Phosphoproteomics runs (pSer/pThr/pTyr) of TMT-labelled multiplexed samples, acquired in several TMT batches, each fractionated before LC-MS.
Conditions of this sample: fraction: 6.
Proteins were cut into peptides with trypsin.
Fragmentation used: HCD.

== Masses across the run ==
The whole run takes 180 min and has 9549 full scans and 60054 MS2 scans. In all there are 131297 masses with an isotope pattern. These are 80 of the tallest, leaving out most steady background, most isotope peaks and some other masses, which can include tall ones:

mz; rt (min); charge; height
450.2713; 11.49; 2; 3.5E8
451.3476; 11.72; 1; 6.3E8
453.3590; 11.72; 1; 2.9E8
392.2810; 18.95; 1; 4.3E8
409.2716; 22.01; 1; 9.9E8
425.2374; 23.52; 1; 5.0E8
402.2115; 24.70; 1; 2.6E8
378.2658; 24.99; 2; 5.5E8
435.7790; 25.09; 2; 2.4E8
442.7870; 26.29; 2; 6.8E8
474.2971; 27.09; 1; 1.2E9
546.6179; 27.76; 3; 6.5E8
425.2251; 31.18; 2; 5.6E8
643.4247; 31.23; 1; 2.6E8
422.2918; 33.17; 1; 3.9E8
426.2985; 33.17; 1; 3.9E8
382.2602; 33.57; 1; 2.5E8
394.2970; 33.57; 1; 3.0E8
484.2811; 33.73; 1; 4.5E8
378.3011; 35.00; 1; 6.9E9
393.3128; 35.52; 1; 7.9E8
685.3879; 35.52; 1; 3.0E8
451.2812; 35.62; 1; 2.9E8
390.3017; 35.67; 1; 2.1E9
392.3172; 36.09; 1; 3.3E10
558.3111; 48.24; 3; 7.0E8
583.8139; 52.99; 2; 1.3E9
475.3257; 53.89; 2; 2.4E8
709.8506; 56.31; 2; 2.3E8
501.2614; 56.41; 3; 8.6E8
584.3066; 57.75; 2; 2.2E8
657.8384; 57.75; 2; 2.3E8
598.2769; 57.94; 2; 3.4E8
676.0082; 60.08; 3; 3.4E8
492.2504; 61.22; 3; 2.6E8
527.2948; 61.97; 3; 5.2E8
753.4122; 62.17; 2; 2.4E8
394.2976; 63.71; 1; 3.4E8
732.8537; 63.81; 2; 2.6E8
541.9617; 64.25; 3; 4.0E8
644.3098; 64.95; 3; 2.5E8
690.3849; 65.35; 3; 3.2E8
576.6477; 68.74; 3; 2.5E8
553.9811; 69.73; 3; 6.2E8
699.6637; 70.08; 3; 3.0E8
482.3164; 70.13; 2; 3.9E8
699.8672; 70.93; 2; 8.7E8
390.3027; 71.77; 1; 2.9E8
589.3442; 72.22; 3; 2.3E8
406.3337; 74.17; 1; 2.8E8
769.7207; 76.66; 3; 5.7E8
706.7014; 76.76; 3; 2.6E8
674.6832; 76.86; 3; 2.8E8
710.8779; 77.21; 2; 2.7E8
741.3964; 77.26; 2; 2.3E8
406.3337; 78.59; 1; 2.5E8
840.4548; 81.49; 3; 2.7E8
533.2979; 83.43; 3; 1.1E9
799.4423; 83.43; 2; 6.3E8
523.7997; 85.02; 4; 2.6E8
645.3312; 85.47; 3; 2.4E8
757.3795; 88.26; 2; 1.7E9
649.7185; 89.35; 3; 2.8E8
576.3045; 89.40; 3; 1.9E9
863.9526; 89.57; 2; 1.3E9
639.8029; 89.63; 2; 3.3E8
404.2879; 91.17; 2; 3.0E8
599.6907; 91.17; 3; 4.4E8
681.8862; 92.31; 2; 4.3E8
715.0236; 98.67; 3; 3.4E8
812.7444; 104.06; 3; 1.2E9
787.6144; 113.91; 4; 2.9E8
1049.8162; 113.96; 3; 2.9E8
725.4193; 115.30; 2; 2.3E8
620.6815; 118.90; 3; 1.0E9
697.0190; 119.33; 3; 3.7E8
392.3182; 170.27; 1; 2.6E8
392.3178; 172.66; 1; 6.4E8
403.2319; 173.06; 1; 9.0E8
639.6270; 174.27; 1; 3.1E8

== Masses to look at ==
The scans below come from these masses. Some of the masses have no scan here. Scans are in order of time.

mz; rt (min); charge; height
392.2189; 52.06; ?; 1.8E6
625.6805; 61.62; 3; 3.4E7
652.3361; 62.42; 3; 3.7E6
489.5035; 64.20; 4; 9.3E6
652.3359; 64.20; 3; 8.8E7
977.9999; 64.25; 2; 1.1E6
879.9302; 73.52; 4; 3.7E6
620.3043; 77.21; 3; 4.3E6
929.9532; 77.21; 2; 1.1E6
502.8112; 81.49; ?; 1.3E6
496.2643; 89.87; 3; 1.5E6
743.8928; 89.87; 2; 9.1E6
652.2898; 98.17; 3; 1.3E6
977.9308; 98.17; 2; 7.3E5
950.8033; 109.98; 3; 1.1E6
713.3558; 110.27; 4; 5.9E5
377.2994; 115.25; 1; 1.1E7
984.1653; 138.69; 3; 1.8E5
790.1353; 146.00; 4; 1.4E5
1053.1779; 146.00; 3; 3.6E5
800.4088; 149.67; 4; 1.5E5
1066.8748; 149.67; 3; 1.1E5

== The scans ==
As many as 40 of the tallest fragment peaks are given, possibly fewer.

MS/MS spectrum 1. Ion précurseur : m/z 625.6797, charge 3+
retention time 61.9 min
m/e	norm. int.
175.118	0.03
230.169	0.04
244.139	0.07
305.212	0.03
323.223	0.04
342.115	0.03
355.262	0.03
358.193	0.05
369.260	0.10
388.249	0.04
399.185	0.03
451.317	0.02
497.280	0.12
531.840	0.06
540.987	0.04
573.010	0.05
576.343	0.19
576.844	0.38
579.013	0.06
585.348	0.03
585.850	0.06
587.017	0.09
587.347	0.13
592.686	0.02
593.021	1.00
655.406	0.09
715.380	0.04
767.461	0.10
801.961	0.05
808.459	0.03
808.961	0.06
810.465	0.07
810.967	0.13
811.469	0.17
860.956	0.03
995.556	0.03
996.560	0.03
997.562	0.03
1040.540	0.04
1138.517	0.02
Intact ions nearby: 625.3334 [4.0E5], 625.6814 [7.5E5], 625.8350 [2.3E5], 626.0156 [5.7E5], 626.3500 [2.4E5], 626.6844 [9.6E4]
ID: [TMTpro]-K[TMTpro]PIDSLRDS[Phospho]R
Conf.: 0.65
Peaks accounted for: 175.118: y1, 244.139: y2-H3PO4, 305.212: tag ion, 342.115: y2, 358.193: y6-H3PO4++, 369.260: b1++, 531.840: b4++, 593.021: parent-H3PO4+++, 715.380: y6-H3PO4, 767.461: b8++, 1040.540: y9-H3PO4, 1138.517: y9

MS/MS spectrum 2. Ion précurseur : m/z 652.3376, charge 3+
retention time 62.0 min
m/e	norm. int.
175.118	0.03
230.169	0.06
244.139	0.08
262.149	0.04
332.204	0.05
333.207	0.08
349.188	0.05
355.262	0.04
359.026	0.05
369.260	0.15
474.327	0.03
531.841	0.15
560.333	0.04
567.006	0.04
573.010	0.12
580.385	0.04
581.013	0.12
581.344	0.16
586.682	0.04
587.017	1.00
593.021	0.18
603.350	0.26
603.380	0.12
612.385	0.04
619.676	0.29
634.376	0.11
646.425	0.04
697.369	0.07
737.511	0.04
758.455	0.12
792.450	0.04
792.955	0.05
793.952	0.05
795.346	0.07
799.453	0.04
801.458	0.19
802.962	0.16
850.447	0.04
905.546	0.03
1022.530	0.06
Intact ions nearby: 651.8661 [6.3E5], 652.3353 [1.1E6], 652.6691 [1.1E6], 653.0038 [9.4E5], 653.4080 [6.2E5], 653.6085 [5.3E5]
ID: [TMTpro]-K[TMTpro]PIDS[Phospho]LRDS[Phospho]R
Conf.: 0.95
Peaks accounted for: 175.118: y1, 244.139: y2-H3PO4, 369.260: b1++, 474.327: b3++, 531.841: b4++, 619.676: parent-H3PO4+++, 737.511: b1, 758.455: b8-H3PO4++, 795.346: y6-H3PO4

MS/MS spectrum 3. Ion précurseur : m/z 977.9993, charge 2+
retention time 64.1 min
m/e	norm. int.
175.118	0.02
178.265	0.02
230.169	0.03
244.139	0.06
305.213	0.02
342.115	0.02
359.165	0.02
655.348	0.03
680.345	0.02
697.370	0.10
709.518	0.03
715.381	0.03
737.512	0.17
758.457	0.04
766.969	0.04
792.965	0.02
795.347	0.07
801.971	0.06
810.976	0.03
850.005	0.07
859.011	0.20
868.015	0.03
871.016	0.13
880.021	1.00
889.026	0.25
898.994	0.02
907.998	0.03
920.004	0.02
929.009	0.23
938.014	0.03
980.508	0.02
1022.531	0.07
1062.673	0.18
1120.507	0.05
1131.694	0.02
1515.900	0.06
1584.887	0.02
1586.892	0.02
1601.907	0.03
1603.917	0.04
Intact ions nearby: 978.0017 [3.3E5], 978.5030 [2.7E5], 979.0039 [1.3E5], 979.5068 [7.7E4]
ID: [TMTpro]-K[TMTpro]PIDS[Phospho]LRDS[Phospho]R
Conf.: 0.95
Peaks accounted for: 175.118: y1, 244.139: y2-H3PO4, 305.213: tag ion, 342.115: y2, 359.165: y3-H3PO4, 709.518: a1, 737.512: b1, 758.457: b8-H3PO4++, 795.347: y6-H3PO4, 929.009: parent-H3PO4++, 1062.673: b4, 1120.507: y9-H3PO4, 1131.694: b5-H3PO4, 1515.900: b8-H3PO4

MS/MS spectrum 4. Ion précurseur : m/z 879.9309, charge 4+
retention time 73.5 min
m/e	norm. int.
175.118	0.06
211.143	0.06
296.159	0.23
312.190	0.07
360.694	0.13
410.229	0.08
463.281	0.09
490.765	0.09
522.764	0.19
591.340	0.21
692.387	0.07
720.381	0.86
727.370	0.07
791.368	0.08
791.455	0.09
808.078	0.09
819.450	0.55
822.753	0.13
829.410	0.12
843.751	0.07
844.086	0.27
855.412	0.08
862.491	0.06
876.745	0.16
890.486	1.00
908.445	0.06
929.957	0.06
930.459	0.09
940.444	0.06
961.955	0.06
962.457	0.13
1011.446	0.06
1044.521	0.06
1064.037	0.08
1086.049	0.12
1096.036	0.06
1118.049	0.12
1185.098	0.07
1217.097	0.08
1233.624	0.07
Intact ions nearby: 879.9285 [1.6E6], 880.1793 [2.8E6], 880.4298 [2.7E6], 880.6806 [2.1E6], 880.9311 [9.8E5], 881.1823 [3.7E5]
ID: [TMTpro]-GTQEVAPPTPLTPTSHTANTS[Phospho]PRPVSGM[Oxidation]ER
Conf.: 0.60
Also possible: [TMTpro]-GTQEVAPPTPLTPTS[Phospho]HTANTSPRPVSGM[Oxidation]ER, 0.10
The fragments leave the site open.
Peaks accounted for, taking the likeliest candidate: 175.118: y1, 211.143: internal PL, 296.159: internal PPT, 312.190: internal TPL, 463.281: b2, 490.765: y9-CH4SO++, 522.764: y9++, 591.340: b3, 692.387: a4, 720.381: b4, 727.370: y7-CH4SO, 791.368: y7, 791.455: a5, 819.450: b5, 862.491: a6, 890.486: b6, 961.955: y18-H3PO4++, 962.457: y18-H3PO4++ M+1, 1044.521: y9

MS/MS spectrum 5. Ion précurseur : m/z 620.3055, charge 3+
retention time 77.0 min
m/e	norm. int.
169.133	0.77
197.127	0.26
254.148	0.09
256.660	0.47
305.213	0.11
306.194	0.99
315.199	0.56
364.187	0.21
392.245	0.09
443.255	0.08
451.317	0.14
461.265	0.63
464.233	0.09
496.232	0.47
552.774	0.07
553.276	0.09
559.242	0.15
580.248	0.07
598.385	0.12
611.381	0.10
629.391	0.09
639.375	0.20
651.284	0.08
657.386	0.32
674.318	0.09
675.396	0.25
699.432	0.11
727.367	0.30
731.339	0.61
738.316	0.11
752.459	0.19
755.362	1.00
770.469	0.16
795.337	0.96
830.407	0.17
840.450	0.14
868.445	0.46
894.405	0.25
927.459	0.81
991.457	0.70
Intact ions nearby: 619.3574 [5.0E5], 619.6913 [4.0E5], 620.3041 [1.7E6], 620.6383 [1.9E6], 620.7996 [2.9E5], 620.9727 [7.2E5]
ID: [TMTpro]-SS[Phospho]PVLPVGSAM[Oxidation]NGSR
Conf.: 0.98
Peaks accounted for: 169.133: internal PV-CO, 197.127: internal PV, 254.148: internal PVG, 305.213: tag ion, 392.245: b1, 461.265: b2-H3PO4, 464.233: y10-CH4SO++, 496.232: y10++, 552.774: y11++, 553.276: y11++ M+1, 559.242: b2, 580.248: y5, 651.284: y6, 657.386: b4-H3PO4, 674.318: y7-CH4SO, 727.367: a4, 731.339: y8-CH4SO, 738.316: y7, 755.362: b4, 770.469: b5-H3PO4, 795.337: y8, 830.407: y9-CH4SO, 840.450: a5, 868.445: b5, 894.405: y9, 927.459: y10-CH4SO, 991.457: y10

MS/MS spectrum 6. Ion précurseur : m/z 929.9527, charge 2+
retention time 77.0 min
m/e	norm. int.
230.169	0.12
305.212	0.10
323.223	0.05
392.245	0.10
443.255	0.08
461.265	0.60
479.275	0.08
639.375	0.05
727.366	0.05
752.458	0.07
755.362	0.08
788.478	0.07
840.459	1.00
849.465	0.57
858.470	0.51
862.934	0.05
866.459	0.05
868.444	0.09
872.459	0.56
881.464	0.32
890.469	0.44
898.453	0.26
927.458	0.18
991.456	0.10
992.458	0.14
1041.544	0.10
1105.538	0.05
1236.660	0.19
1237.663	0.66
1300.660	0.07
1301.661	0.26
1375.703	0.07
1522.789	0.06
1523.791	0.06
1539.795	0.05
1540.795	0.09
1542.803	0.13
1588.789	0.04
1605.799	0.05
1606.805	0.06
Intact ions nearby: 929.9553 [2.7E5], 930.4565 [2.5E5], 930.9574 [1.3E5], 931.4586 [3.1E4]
The same neutral mass as scan 5, at another charge and at about the same time. Shared peaks include scan 5's b1, b4, b5 and y10.
ID: [TMTpro]-SS[Phospho]PVLPVGSAM[Oxidation]NGSR
Conf.: 0.70
Peaks accounted for: 305.212: tag ion, 392.245: b1, 461.265: b2-H3PO4, 727.366: a4, 755.362: b4, 868.444: b5, 927.458: y10-CH4SO, 991.456: y10, 1236.660: y13-CH4SO, 1300.660: y13

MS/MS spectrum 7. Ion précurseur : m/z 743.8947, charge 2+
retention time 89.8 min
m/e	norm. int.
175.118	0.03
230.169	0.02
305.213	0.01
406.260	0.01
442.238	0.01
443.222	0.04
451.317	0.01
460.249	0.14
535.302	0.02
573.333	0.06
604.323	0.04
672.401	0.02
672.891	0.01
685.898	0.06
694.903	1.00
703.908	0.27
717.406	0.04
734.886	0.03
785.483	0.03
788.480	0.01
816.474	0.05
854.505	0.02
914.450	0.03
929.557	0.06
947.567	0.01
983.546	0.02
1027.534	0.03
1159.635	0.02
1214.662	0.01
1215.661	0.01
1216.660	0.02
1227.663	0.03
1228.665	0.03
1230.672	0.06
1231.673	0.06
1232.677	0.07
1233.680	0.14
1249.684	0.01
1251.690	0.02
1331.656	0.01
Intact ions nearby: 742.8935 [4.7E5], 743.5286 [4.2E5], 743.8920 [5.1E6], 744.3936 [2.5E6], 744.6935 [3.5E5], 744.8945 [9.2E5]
ID: [TMTpro]-TES[Phospho]LVIPSTR
Conf.: 0.99
Peaks accounted for: 175.118: y1, 305.213: tag ion, 406.260: b1, 442.238: y4-H2O, 443.222: y4-NH3, 460.249: y4, 535.302: b2, 573.333: y5, 604.323: b3-H3PO4, 672.401: y6, 694.903: parent-H3PO4++, 717.406: b4-H3PO4, 734.886: parent-H2O++, 785.483: y7, 816.474: b5-H3PO4, 854.505: y8-H3PO4, 914.450: b5, 929.557: b6-H3PO4, 983.546: y9-H3PO4, 1027.534: b6

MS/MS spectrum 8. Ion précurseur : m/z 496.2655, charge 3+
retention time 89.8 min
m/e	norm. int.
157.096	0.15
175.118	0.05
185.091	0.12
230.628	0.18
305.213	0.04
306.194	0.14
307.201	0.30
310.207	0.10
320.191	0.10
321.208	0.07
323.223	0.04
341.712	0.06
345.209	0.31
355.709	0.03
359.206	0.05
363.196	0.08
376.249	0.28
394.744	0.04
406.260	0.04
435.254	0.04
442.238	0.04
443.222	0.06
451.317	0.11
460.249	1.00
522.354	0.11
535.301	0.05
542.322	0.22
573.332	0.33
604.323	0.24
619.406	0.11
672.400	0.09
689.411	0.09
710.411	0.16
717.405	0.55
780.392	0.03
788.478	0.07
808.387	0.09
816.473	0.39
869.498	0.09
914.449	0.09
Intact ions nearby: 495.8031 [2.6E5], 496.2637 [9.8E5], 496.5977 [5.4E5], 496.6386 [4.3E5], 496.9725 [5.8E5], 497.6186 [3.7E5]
Same neutral mass as scan 7, in a different charge state and at about the same time. Recurring here: that scan's b1, b2, b5, y1, y4, y5 and y6.
ID: [TMTpro]-TES[Phospho]LVIPSTR
Conf.: 0.99
Peaks accounted for: 157.096: internal PS-CO, 175.118: y1, 185.091: internal PS, 230.628: y4++, 305.213: tag ion, 363.196: y3, 406.260: b1, 442.238: y4-H2O, 443.222: y4-NH3, 460.249: y4, 535.301: b2, 573.332: y5, 604.323: b3-H3PO4, 672.400: y6, 717.405: b4-H3PO4, 816.473: b5-H3PO4, 914.449: b5

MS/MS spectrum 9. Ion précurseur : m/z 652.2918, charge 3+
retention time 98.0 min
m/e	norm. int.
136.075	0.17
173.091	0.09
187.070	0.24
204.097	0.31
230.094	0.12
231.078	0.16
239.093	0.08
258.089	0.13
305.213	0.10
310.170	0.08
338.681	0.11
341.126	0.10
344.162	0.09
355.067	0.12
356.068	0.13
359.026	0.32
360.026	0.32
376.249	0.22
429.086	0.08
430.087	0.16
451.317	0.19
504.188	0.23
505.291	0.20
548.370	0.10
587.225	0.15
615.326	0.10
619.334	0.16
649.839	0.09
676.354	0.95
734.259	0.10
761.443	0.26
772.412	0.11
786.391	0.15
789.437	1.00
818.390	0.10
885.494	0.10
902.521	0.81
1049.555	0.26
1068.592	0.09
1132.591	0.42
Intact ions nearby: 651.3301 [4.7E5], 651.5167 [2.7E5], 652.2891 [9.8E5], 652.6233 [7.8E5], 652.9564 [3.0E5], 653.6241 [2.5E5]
ID: [TMTpro]-AENGLLM[Oxidation]T[Phospho]PC[Carbamidomethyl]YTAN
Conf.: 0.90
Also possible: [TMTpro]-AENGLLM[Oxidation]TPC[Carbamidomethyl]YT[Phospho]AN, 0.05
The fragments leave the site open.
Peaks accounted for, taking the likeliest candidate: 136.075: imm(Y), 173.091: internal TA, 187.070: y2-NH3, 204.097: y2, 230.094: internal PC[Carbamidomethyl]-CO, 258.089: internal PC[Carbamidomethyl], 305.213: tag ion, 376.249: b1, 505.291: b2, 619.334: b3, 676.354: b4, 761.443: a5, 772.412: b5-NH3, 789.437: b5, 885.494: b6-NH3, 902.521: b6, 1049.555: b7, 1132.591: b8-H3PO4

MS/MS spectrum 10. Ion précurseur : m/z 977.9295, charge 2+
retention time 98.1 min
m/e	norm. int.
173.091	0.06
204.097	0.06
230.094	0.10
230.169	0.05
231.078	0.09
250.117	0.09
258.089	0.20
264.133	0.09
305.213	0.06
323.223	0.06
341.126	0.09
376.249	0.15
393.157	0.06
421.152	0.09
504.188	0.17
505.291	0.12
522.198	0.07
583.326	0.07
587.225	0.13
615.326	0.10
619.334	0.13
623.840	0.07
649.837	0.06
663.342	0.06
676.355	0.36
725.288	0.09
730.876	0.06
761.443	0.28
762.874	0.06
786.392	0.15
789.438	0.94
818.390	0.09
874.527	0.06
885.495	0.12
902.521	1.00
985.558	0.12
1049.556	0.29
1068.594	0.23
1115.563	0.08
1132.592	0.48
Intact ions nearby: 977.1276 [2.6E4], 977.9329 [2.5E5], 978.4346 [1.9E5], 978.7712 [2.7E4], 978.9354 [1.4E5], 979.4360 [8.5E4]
Same neutral mass as scan 9, at another charge and at about the same time. Shared peaks include scan 9's b1, b2, b3, b4, b5, b6, b7 and y2.
ID: [TMTpro]-AENGLLM[Oxidation]T[Phospho]PC[Carbamidomethyl]YTAN
Conf.: 0.99
Peaks accounted for: 173.091: internal TA, 204.097: y2, 230.094: internal PC[Carbamidomethyl]-CO, 258.089: internal PC[Carbamidomethyl], 305.213: tag ion, 376.249: b1, 421.152: internal PC[Carbamidomethyl]Y, 505.291: b2, 522.198: internal PC[Carbamidomethyl]YT, 619.334: b3, 676.355: b4, 725.288: y6, 761.443: a5, 789.438: b5, 874.527: a6, 885.495: b6-NH3, 902.521: b6, 985.558: b7-CH4SO, 1049.556: b7, 1132.592: b8-H3PO4

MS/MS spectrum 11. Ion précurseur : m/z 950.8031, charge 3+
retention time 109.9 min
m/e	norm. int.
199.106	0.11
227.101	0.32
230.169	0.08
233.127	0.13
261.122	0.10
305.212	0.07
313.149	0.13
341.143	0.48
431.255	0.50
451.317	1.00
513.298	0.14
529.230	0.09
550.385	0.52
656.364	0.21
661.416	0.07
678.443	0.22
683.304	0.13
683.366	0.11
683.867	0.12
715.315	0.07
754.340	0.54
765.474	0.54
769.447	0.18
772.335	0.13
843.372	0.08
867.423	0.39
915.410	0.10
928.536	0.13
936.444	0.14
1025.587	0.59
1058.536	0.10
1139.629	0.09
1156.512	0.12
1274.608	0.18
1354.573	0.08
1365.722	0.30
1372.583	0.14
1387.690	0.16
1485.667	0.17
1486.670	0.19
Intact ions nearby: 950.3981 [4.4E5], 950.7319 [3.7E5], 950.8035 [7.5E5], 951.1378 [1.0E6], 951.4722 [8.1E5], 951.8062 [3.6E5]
ID: [TMTpro]-GS[Phospho]PGALSSDSELPENPYSQVK[TMTpro]
Conf.: 0.98
Peaks accounted for: 199.106: internal PE-CO, 227.101: internal PE, 233.127: internal PY-CO, 261.122: internal PY, 305.212: tag ion, 341.143: internal PEN, 431.255: b2-H3PO4, 451.317: y1, 513.298: y6++, 529.230: b2, 550.385: y2, 656.364: b5-H3PO4, 661.416: y3-NH3, 678.443: y3, 683.304: b4, 683.366: y9++, 683.867: y9++ M+1, 754.340: b5, 765.474: y4, 769.447: b6-H3PO4, 867.423: b6, 928.536: y5, 936.444: b7-H2O, 1025.587: y6, 1058.536: b9-H3PO4, 1139.629: y7, 1156.512: b9, 1274.608: b11-H3PO4, 1354.573: b11-H2O, 1365.722: y9, 1372.583: b11, 1387.690: b12-H3PO4, 1485.667: b12, 1486.670: b12 M+1

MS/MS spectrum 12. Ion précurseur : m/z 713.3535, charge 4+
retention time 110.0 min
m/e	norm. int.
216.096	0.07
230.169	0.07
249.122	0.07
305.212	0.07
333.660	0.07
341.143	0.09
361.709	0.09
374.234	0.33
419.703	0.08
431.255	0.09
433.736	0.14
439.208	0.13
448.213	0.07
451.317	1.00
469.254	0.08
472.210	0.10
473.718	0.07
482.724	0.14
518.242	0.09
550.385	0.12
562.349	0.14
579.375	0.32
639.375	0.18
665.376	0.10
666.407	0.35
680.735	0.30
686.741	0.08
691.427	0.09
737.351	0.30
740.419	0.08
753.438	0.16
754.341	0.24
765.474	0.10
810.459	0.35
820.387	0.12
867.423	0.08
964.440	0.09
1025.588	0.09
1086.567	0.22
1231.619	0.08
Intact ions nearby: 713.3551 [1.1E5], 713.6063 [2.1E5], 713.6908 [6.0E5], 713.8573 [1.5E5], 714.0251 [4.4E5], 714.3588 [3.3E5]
The same neutral mass as scan 11, at another charge and at about the same time. The peaks in common include scan 11's b5, b6, y1, y2, y4 and y6.
ID: [TMTpro]-GS[Phospho]PGALSSDSELPENPYSQVK[TMTpro]
Conf.: 0.85
Peaks accounted for: 305.212: tag ion, 341.143: internal PEN, 374.234: y4-H2O++, 431.255: b2-H3PO4, 451.317: y1, 550.385: y2, 754.341: b5, 765.474: y4, 867.423: b6, 1025.588: y6

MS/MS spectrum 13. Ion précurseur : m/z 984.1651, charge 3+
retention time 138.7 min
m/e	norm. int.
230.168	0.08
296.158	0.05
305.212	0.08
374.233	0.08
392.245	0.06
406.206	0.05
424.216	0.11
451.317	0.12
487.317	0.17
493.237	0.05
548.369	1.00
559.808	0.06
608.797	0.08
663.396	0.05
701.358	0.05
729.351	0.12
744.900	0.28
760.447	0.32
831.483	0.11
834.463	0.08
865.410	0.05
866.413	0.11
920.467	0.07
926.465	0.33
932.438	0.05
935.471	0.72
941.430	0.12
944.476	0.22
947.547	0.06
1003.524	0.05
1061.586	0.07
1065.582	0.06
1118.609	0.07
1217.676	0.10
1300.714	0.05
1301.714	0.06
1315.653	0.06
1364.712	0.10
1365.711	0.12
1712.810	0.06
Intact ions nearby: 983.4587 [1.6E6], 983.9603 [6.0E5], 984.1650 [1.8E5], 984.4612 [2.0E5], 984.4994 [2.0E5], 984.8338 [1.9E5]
ID: [TMTpro]-SLPS[Phospho]YLNGVM[Oxidation]PPTQSFAPDPK[TMTpro]
Conf.: 0.50
Also possible: [TMTpro]-S[Phospho]LPSYLNGVM[Oxidation]PPTQSFAPDPK[TMTpro], 0.45
The fragments leave the site open.
Peaks accounted for, taking the likeliest candidate: 296.158: internal PPT, 305.212: tag ion, 392.245: b1, 424.216: internal PPTQ, 451.317: y1, 487.317: b2-H2O, 548.369: y2, 663.396: y3, 744.900: y11++, 760.447: y4, 831.483: y5, 834.463: b5-H3PO4, 932.438: b5, 944.476: y15-H2O++, 947.547: b6-H3PO4, 1061.586: b7-H3PO4, 1065.582: y7, 1118.609: b8-H3PO4, 1217.676: b9-H3PO4, 1315.653: b9, 1364.712: b10-H3PO4, 1365.711: b10-H3PO4 M+1

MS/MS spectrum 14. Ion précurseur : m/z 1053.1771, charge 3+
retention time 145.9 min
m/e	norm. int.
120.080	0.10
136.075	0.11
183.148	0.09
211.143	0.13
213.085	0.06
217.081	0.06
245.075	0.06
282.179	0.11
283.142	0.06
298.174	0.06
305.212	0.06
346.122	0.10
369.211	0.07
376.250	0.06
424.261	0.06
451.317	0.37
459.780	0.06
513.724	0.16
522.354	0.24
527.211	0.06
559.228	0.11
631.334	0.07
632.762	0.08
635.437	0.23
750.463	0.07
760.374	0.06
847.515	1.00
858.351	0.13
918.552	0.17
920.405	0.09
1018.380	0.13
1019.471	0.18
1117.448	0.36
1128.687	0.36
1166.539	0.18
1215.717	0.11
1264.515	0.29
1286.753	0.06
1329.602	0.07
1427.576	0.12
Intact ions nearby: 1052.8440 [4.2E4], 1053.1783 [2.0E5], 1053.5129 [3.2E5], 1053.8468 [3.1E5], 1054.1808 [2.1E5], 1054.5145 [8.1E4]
ID: [TMTpro]-AGS[Phospho]EEC[Carbamidomethyl]VFYTDEVASPLAPDLAK[TMTpro]
Conf.: 0.95
Peaks accounted for: 120.080: imm(F), 136.075: imm(Y), 183.148: internal PL-CO, 211.143: internal PL, 213.085: internal PD, 217.081: internal TD, 245.075: internal DE, 282.179: internal PLA, 298.174: internal SPL, 305.212: tag ion, 346.122: internal TDE, 369.211: internal ASPL, 376.250: b1, 424.261: y5++, 451.317: y1, 459.780: y6++, 522.354: y2, 527.211: internal FYTD, 631.334: b4-H3PO4, 635.437: y3, 750.463: y4, 760.374: b5-H3PO4, 847.515: y5, 858.351: b5, 918.552: y6, 920.405: b6-H3PO4, 1018.380: b6, 1019.471: b7-H3PO4, 1117.448: b7, 1128.687: y8, 1166.539: b8-H3PO4, 1215.717: y9, 1264.515: b8, 1286.753: y10, 1329.602: b9-H3PO4, 1427.576: b9

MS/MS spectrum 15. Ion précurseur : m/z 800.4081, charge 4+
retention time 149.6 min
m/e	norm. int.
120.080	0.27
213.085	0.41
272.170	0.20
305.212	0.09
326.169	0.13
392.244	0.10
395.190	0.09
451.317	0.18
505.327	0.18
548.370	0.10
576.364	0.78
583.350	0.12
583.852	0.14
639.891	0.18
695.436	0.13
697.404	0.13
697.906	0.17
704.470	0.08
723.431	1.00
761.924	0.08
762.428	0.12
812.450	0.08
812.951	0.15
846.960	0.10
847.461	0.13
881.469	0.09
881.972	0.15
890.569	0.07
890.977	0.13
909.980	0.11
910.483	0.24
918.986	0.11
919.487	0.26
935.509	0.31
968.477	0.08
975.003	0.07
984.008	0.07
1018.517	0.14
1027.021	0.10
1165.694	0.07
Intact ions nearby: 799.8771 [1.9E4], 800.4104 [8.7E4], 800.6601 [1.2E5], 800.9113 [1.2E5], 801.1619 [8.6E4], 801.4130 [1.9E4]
ID: [TMTpro]-SLAFPDLSEGSS[Phospho]TEDLFQSVK[TMTpro]PR
Conf.: 0.80
Also possible: [TMTpro]-SLAFPDLSEGS[Phospho]STEDLFQSVK[TMTpro]PR, 0.10; [TMTpro]-SLAFPDLSEGSST[Phospho]EDLFQSVK[TMTpro]PR, 0.05
The fragments leave the site open.
Peaks accounted for, taking the likeliest candidate: 120.080: imm(F), 213.085: internal PD, 272.170: y2, 305.212: tag ion, 326.169: internal PDL, 392.244: b1, 505.327: b2, 548.370: a3, 576.364: b3, 583.350: y7++, 583.852: y7++ M+1, 639.891: y8++, 695.436: a4, 697.404: y9++, 697.906: y9++ M+1, 704.470: y3, 723.431: b4, 761.924: y10++, 762.428: y10++ M+1, 812.450: y11++, 812.951: y11++ M+1, 846.960: y12-H3PO4++, 847.461: y12-H3PO4++ M+1, 890.569: y5, 918.986: y14-H3PO4++, 935.509: b6, 1027.021: y16-H3PO4++, 1165.694: y7

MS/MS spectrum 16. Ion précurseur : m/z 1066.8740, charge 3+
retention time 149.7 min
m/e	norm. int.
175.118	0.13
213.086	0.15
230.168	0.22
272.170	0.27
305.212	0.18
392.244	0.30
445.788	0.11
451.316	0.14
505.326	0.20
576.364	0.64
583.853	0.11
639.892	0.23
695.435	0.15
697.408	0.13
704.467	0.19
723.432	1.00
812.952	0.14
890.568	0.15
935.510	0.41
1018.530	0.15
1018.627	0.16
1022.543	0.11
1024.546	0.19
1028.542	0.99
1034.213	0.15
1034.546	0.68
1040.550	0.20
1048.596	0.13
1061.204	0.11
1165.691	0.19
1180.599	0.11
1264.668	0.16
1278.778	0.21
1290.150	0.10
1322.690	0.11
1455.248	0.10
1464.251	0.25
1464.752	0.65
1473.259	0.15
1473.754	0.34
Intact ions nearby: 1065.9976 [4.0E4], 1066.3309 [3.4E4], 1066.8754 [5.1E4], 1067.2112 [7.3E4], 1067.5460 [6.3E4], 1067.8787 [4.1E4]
ID: [TMTpro]-SLAFPDLSEGSS[Phospho]TEDLFQSVK[TMTpro]PR
Conf.: 0.40
Also possible: [TMTpro]-SLAFPDLSEGS[Phospho]STEDLFQSVK[TMTpro]PR, 0.35; [TMTpro]-SLAFPDLSEGSST[Phospho]EDLFQSVK[TMTpro]PR, 0.20; [TMTpro]-SLAFPDLS[Phospho]EGSSTEDLFQSVK[TMTpro]PR, 0.05
The fragments leave the site open.
Peaks accounted for, taking the likeliest candidate: 175.118: y1, 213.086: internal PD, 272.170: y2, 305.212: tag ion, 392.244: b1, 445.788: y5++, 505.326: b2, 576.364: b3, 639.892: y8++, 695.435: a4, 697.408: y9++, 704.467: y3, 723.432: b4, 890.568: y5, 935.510: b6, 1018.627: y6, 1034.213: parent-H3PO4+++, 1048.596: b7, 1061.204: parent-NH3+++, 1165.691: y7, 1264.668: b9, 1278.778: y8

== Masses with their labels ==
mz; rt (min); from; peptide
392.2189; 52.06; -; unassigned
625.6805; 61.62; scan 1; [TMTpro]-K[TMTpro]PIDSLRDS[Phospho]R (uncertain)
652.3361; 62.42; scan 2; [TMTpro]-K[TMTpro]PIDS[Phospho]LRDS[Phospho]R
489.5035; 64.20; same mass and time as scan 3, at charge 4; [TMTpro]-K[TMTpro]PIDS[Phospho]LRDS[Phospho]R
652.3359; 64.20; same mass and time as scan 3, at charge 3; [TMTpro]-K[TMTpro]PIDS[Phospho]LRDS[Phospho]R
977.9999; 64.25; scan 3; [TMTpro]-K[TMTpro]PIDS[Phospho]LRDS[Phospho]R
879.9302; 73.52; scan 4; [TMTpro]-GTQEVAPPTPLTPTSHTANTS[Phospho]PRPVSGM[Oxidation]ER (uncertain)
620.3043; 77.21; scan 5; [TMTpro]-SS[Phospho]PVLPVGSAM[Oxidation]NGSR
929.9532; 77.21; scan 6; [TMTpro]-SS[Phospho]PVLPVGSAM[Oxidation]NGSR (uncertain)
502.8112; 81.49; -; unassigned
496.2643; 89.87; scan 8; [TMTpro]-TES[Phospho]LVIPSTR
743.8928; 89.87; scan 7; [TMTpro]-TES[Phospho]LVIPSTR
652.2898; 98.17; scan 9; [TMTpro]-AENGLLM[Oxidation]T[Phospho]PC[Carbamidomethyl]YTAN (site uncertain)
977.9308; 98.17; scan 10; [TMTpro]-AENGLLM[Oxidation]T[Phospho]PC[Carbamidomethyl]YTAN
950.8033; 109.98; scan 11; [TMTpro]-GS[Phospho]PGALSSDSELPENPYSQVK[TMTpro]
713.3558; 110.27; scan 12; [TMTpro]-GS[Phospho]PGALSSDSELPENPYSQVK[TMTpro]
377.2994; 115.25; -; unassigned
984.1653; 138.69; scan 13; [TMTpro]-SLPS[Phospho]YLNGVM[Oxidation]PPTQSFAPDPK[TMTpro] (site uncertain)
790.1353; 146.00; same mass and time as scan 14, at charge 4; [TMTpro]-AGS[Phospho]EEC[Carbamidomethyl]VFYTDEVASPLAPDLAK[TMTpro]
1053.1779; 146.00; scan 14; [TMTpro]-AGS[Phospho]EEC[Carbamidomethyl]VFYTDEVASPLAPDLAK[TMTpro]
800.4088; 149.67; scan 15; [TMTpro]-SLAFPDLSEGSS[Phospho]TEDLFQSVK[TMTpro]PR (site uncertain)
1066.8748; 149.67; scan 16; [TMTpro]-SLAFPDLSEGSS[Phospho]TEDLFQSVK[TMTpro]PR (site uncertain)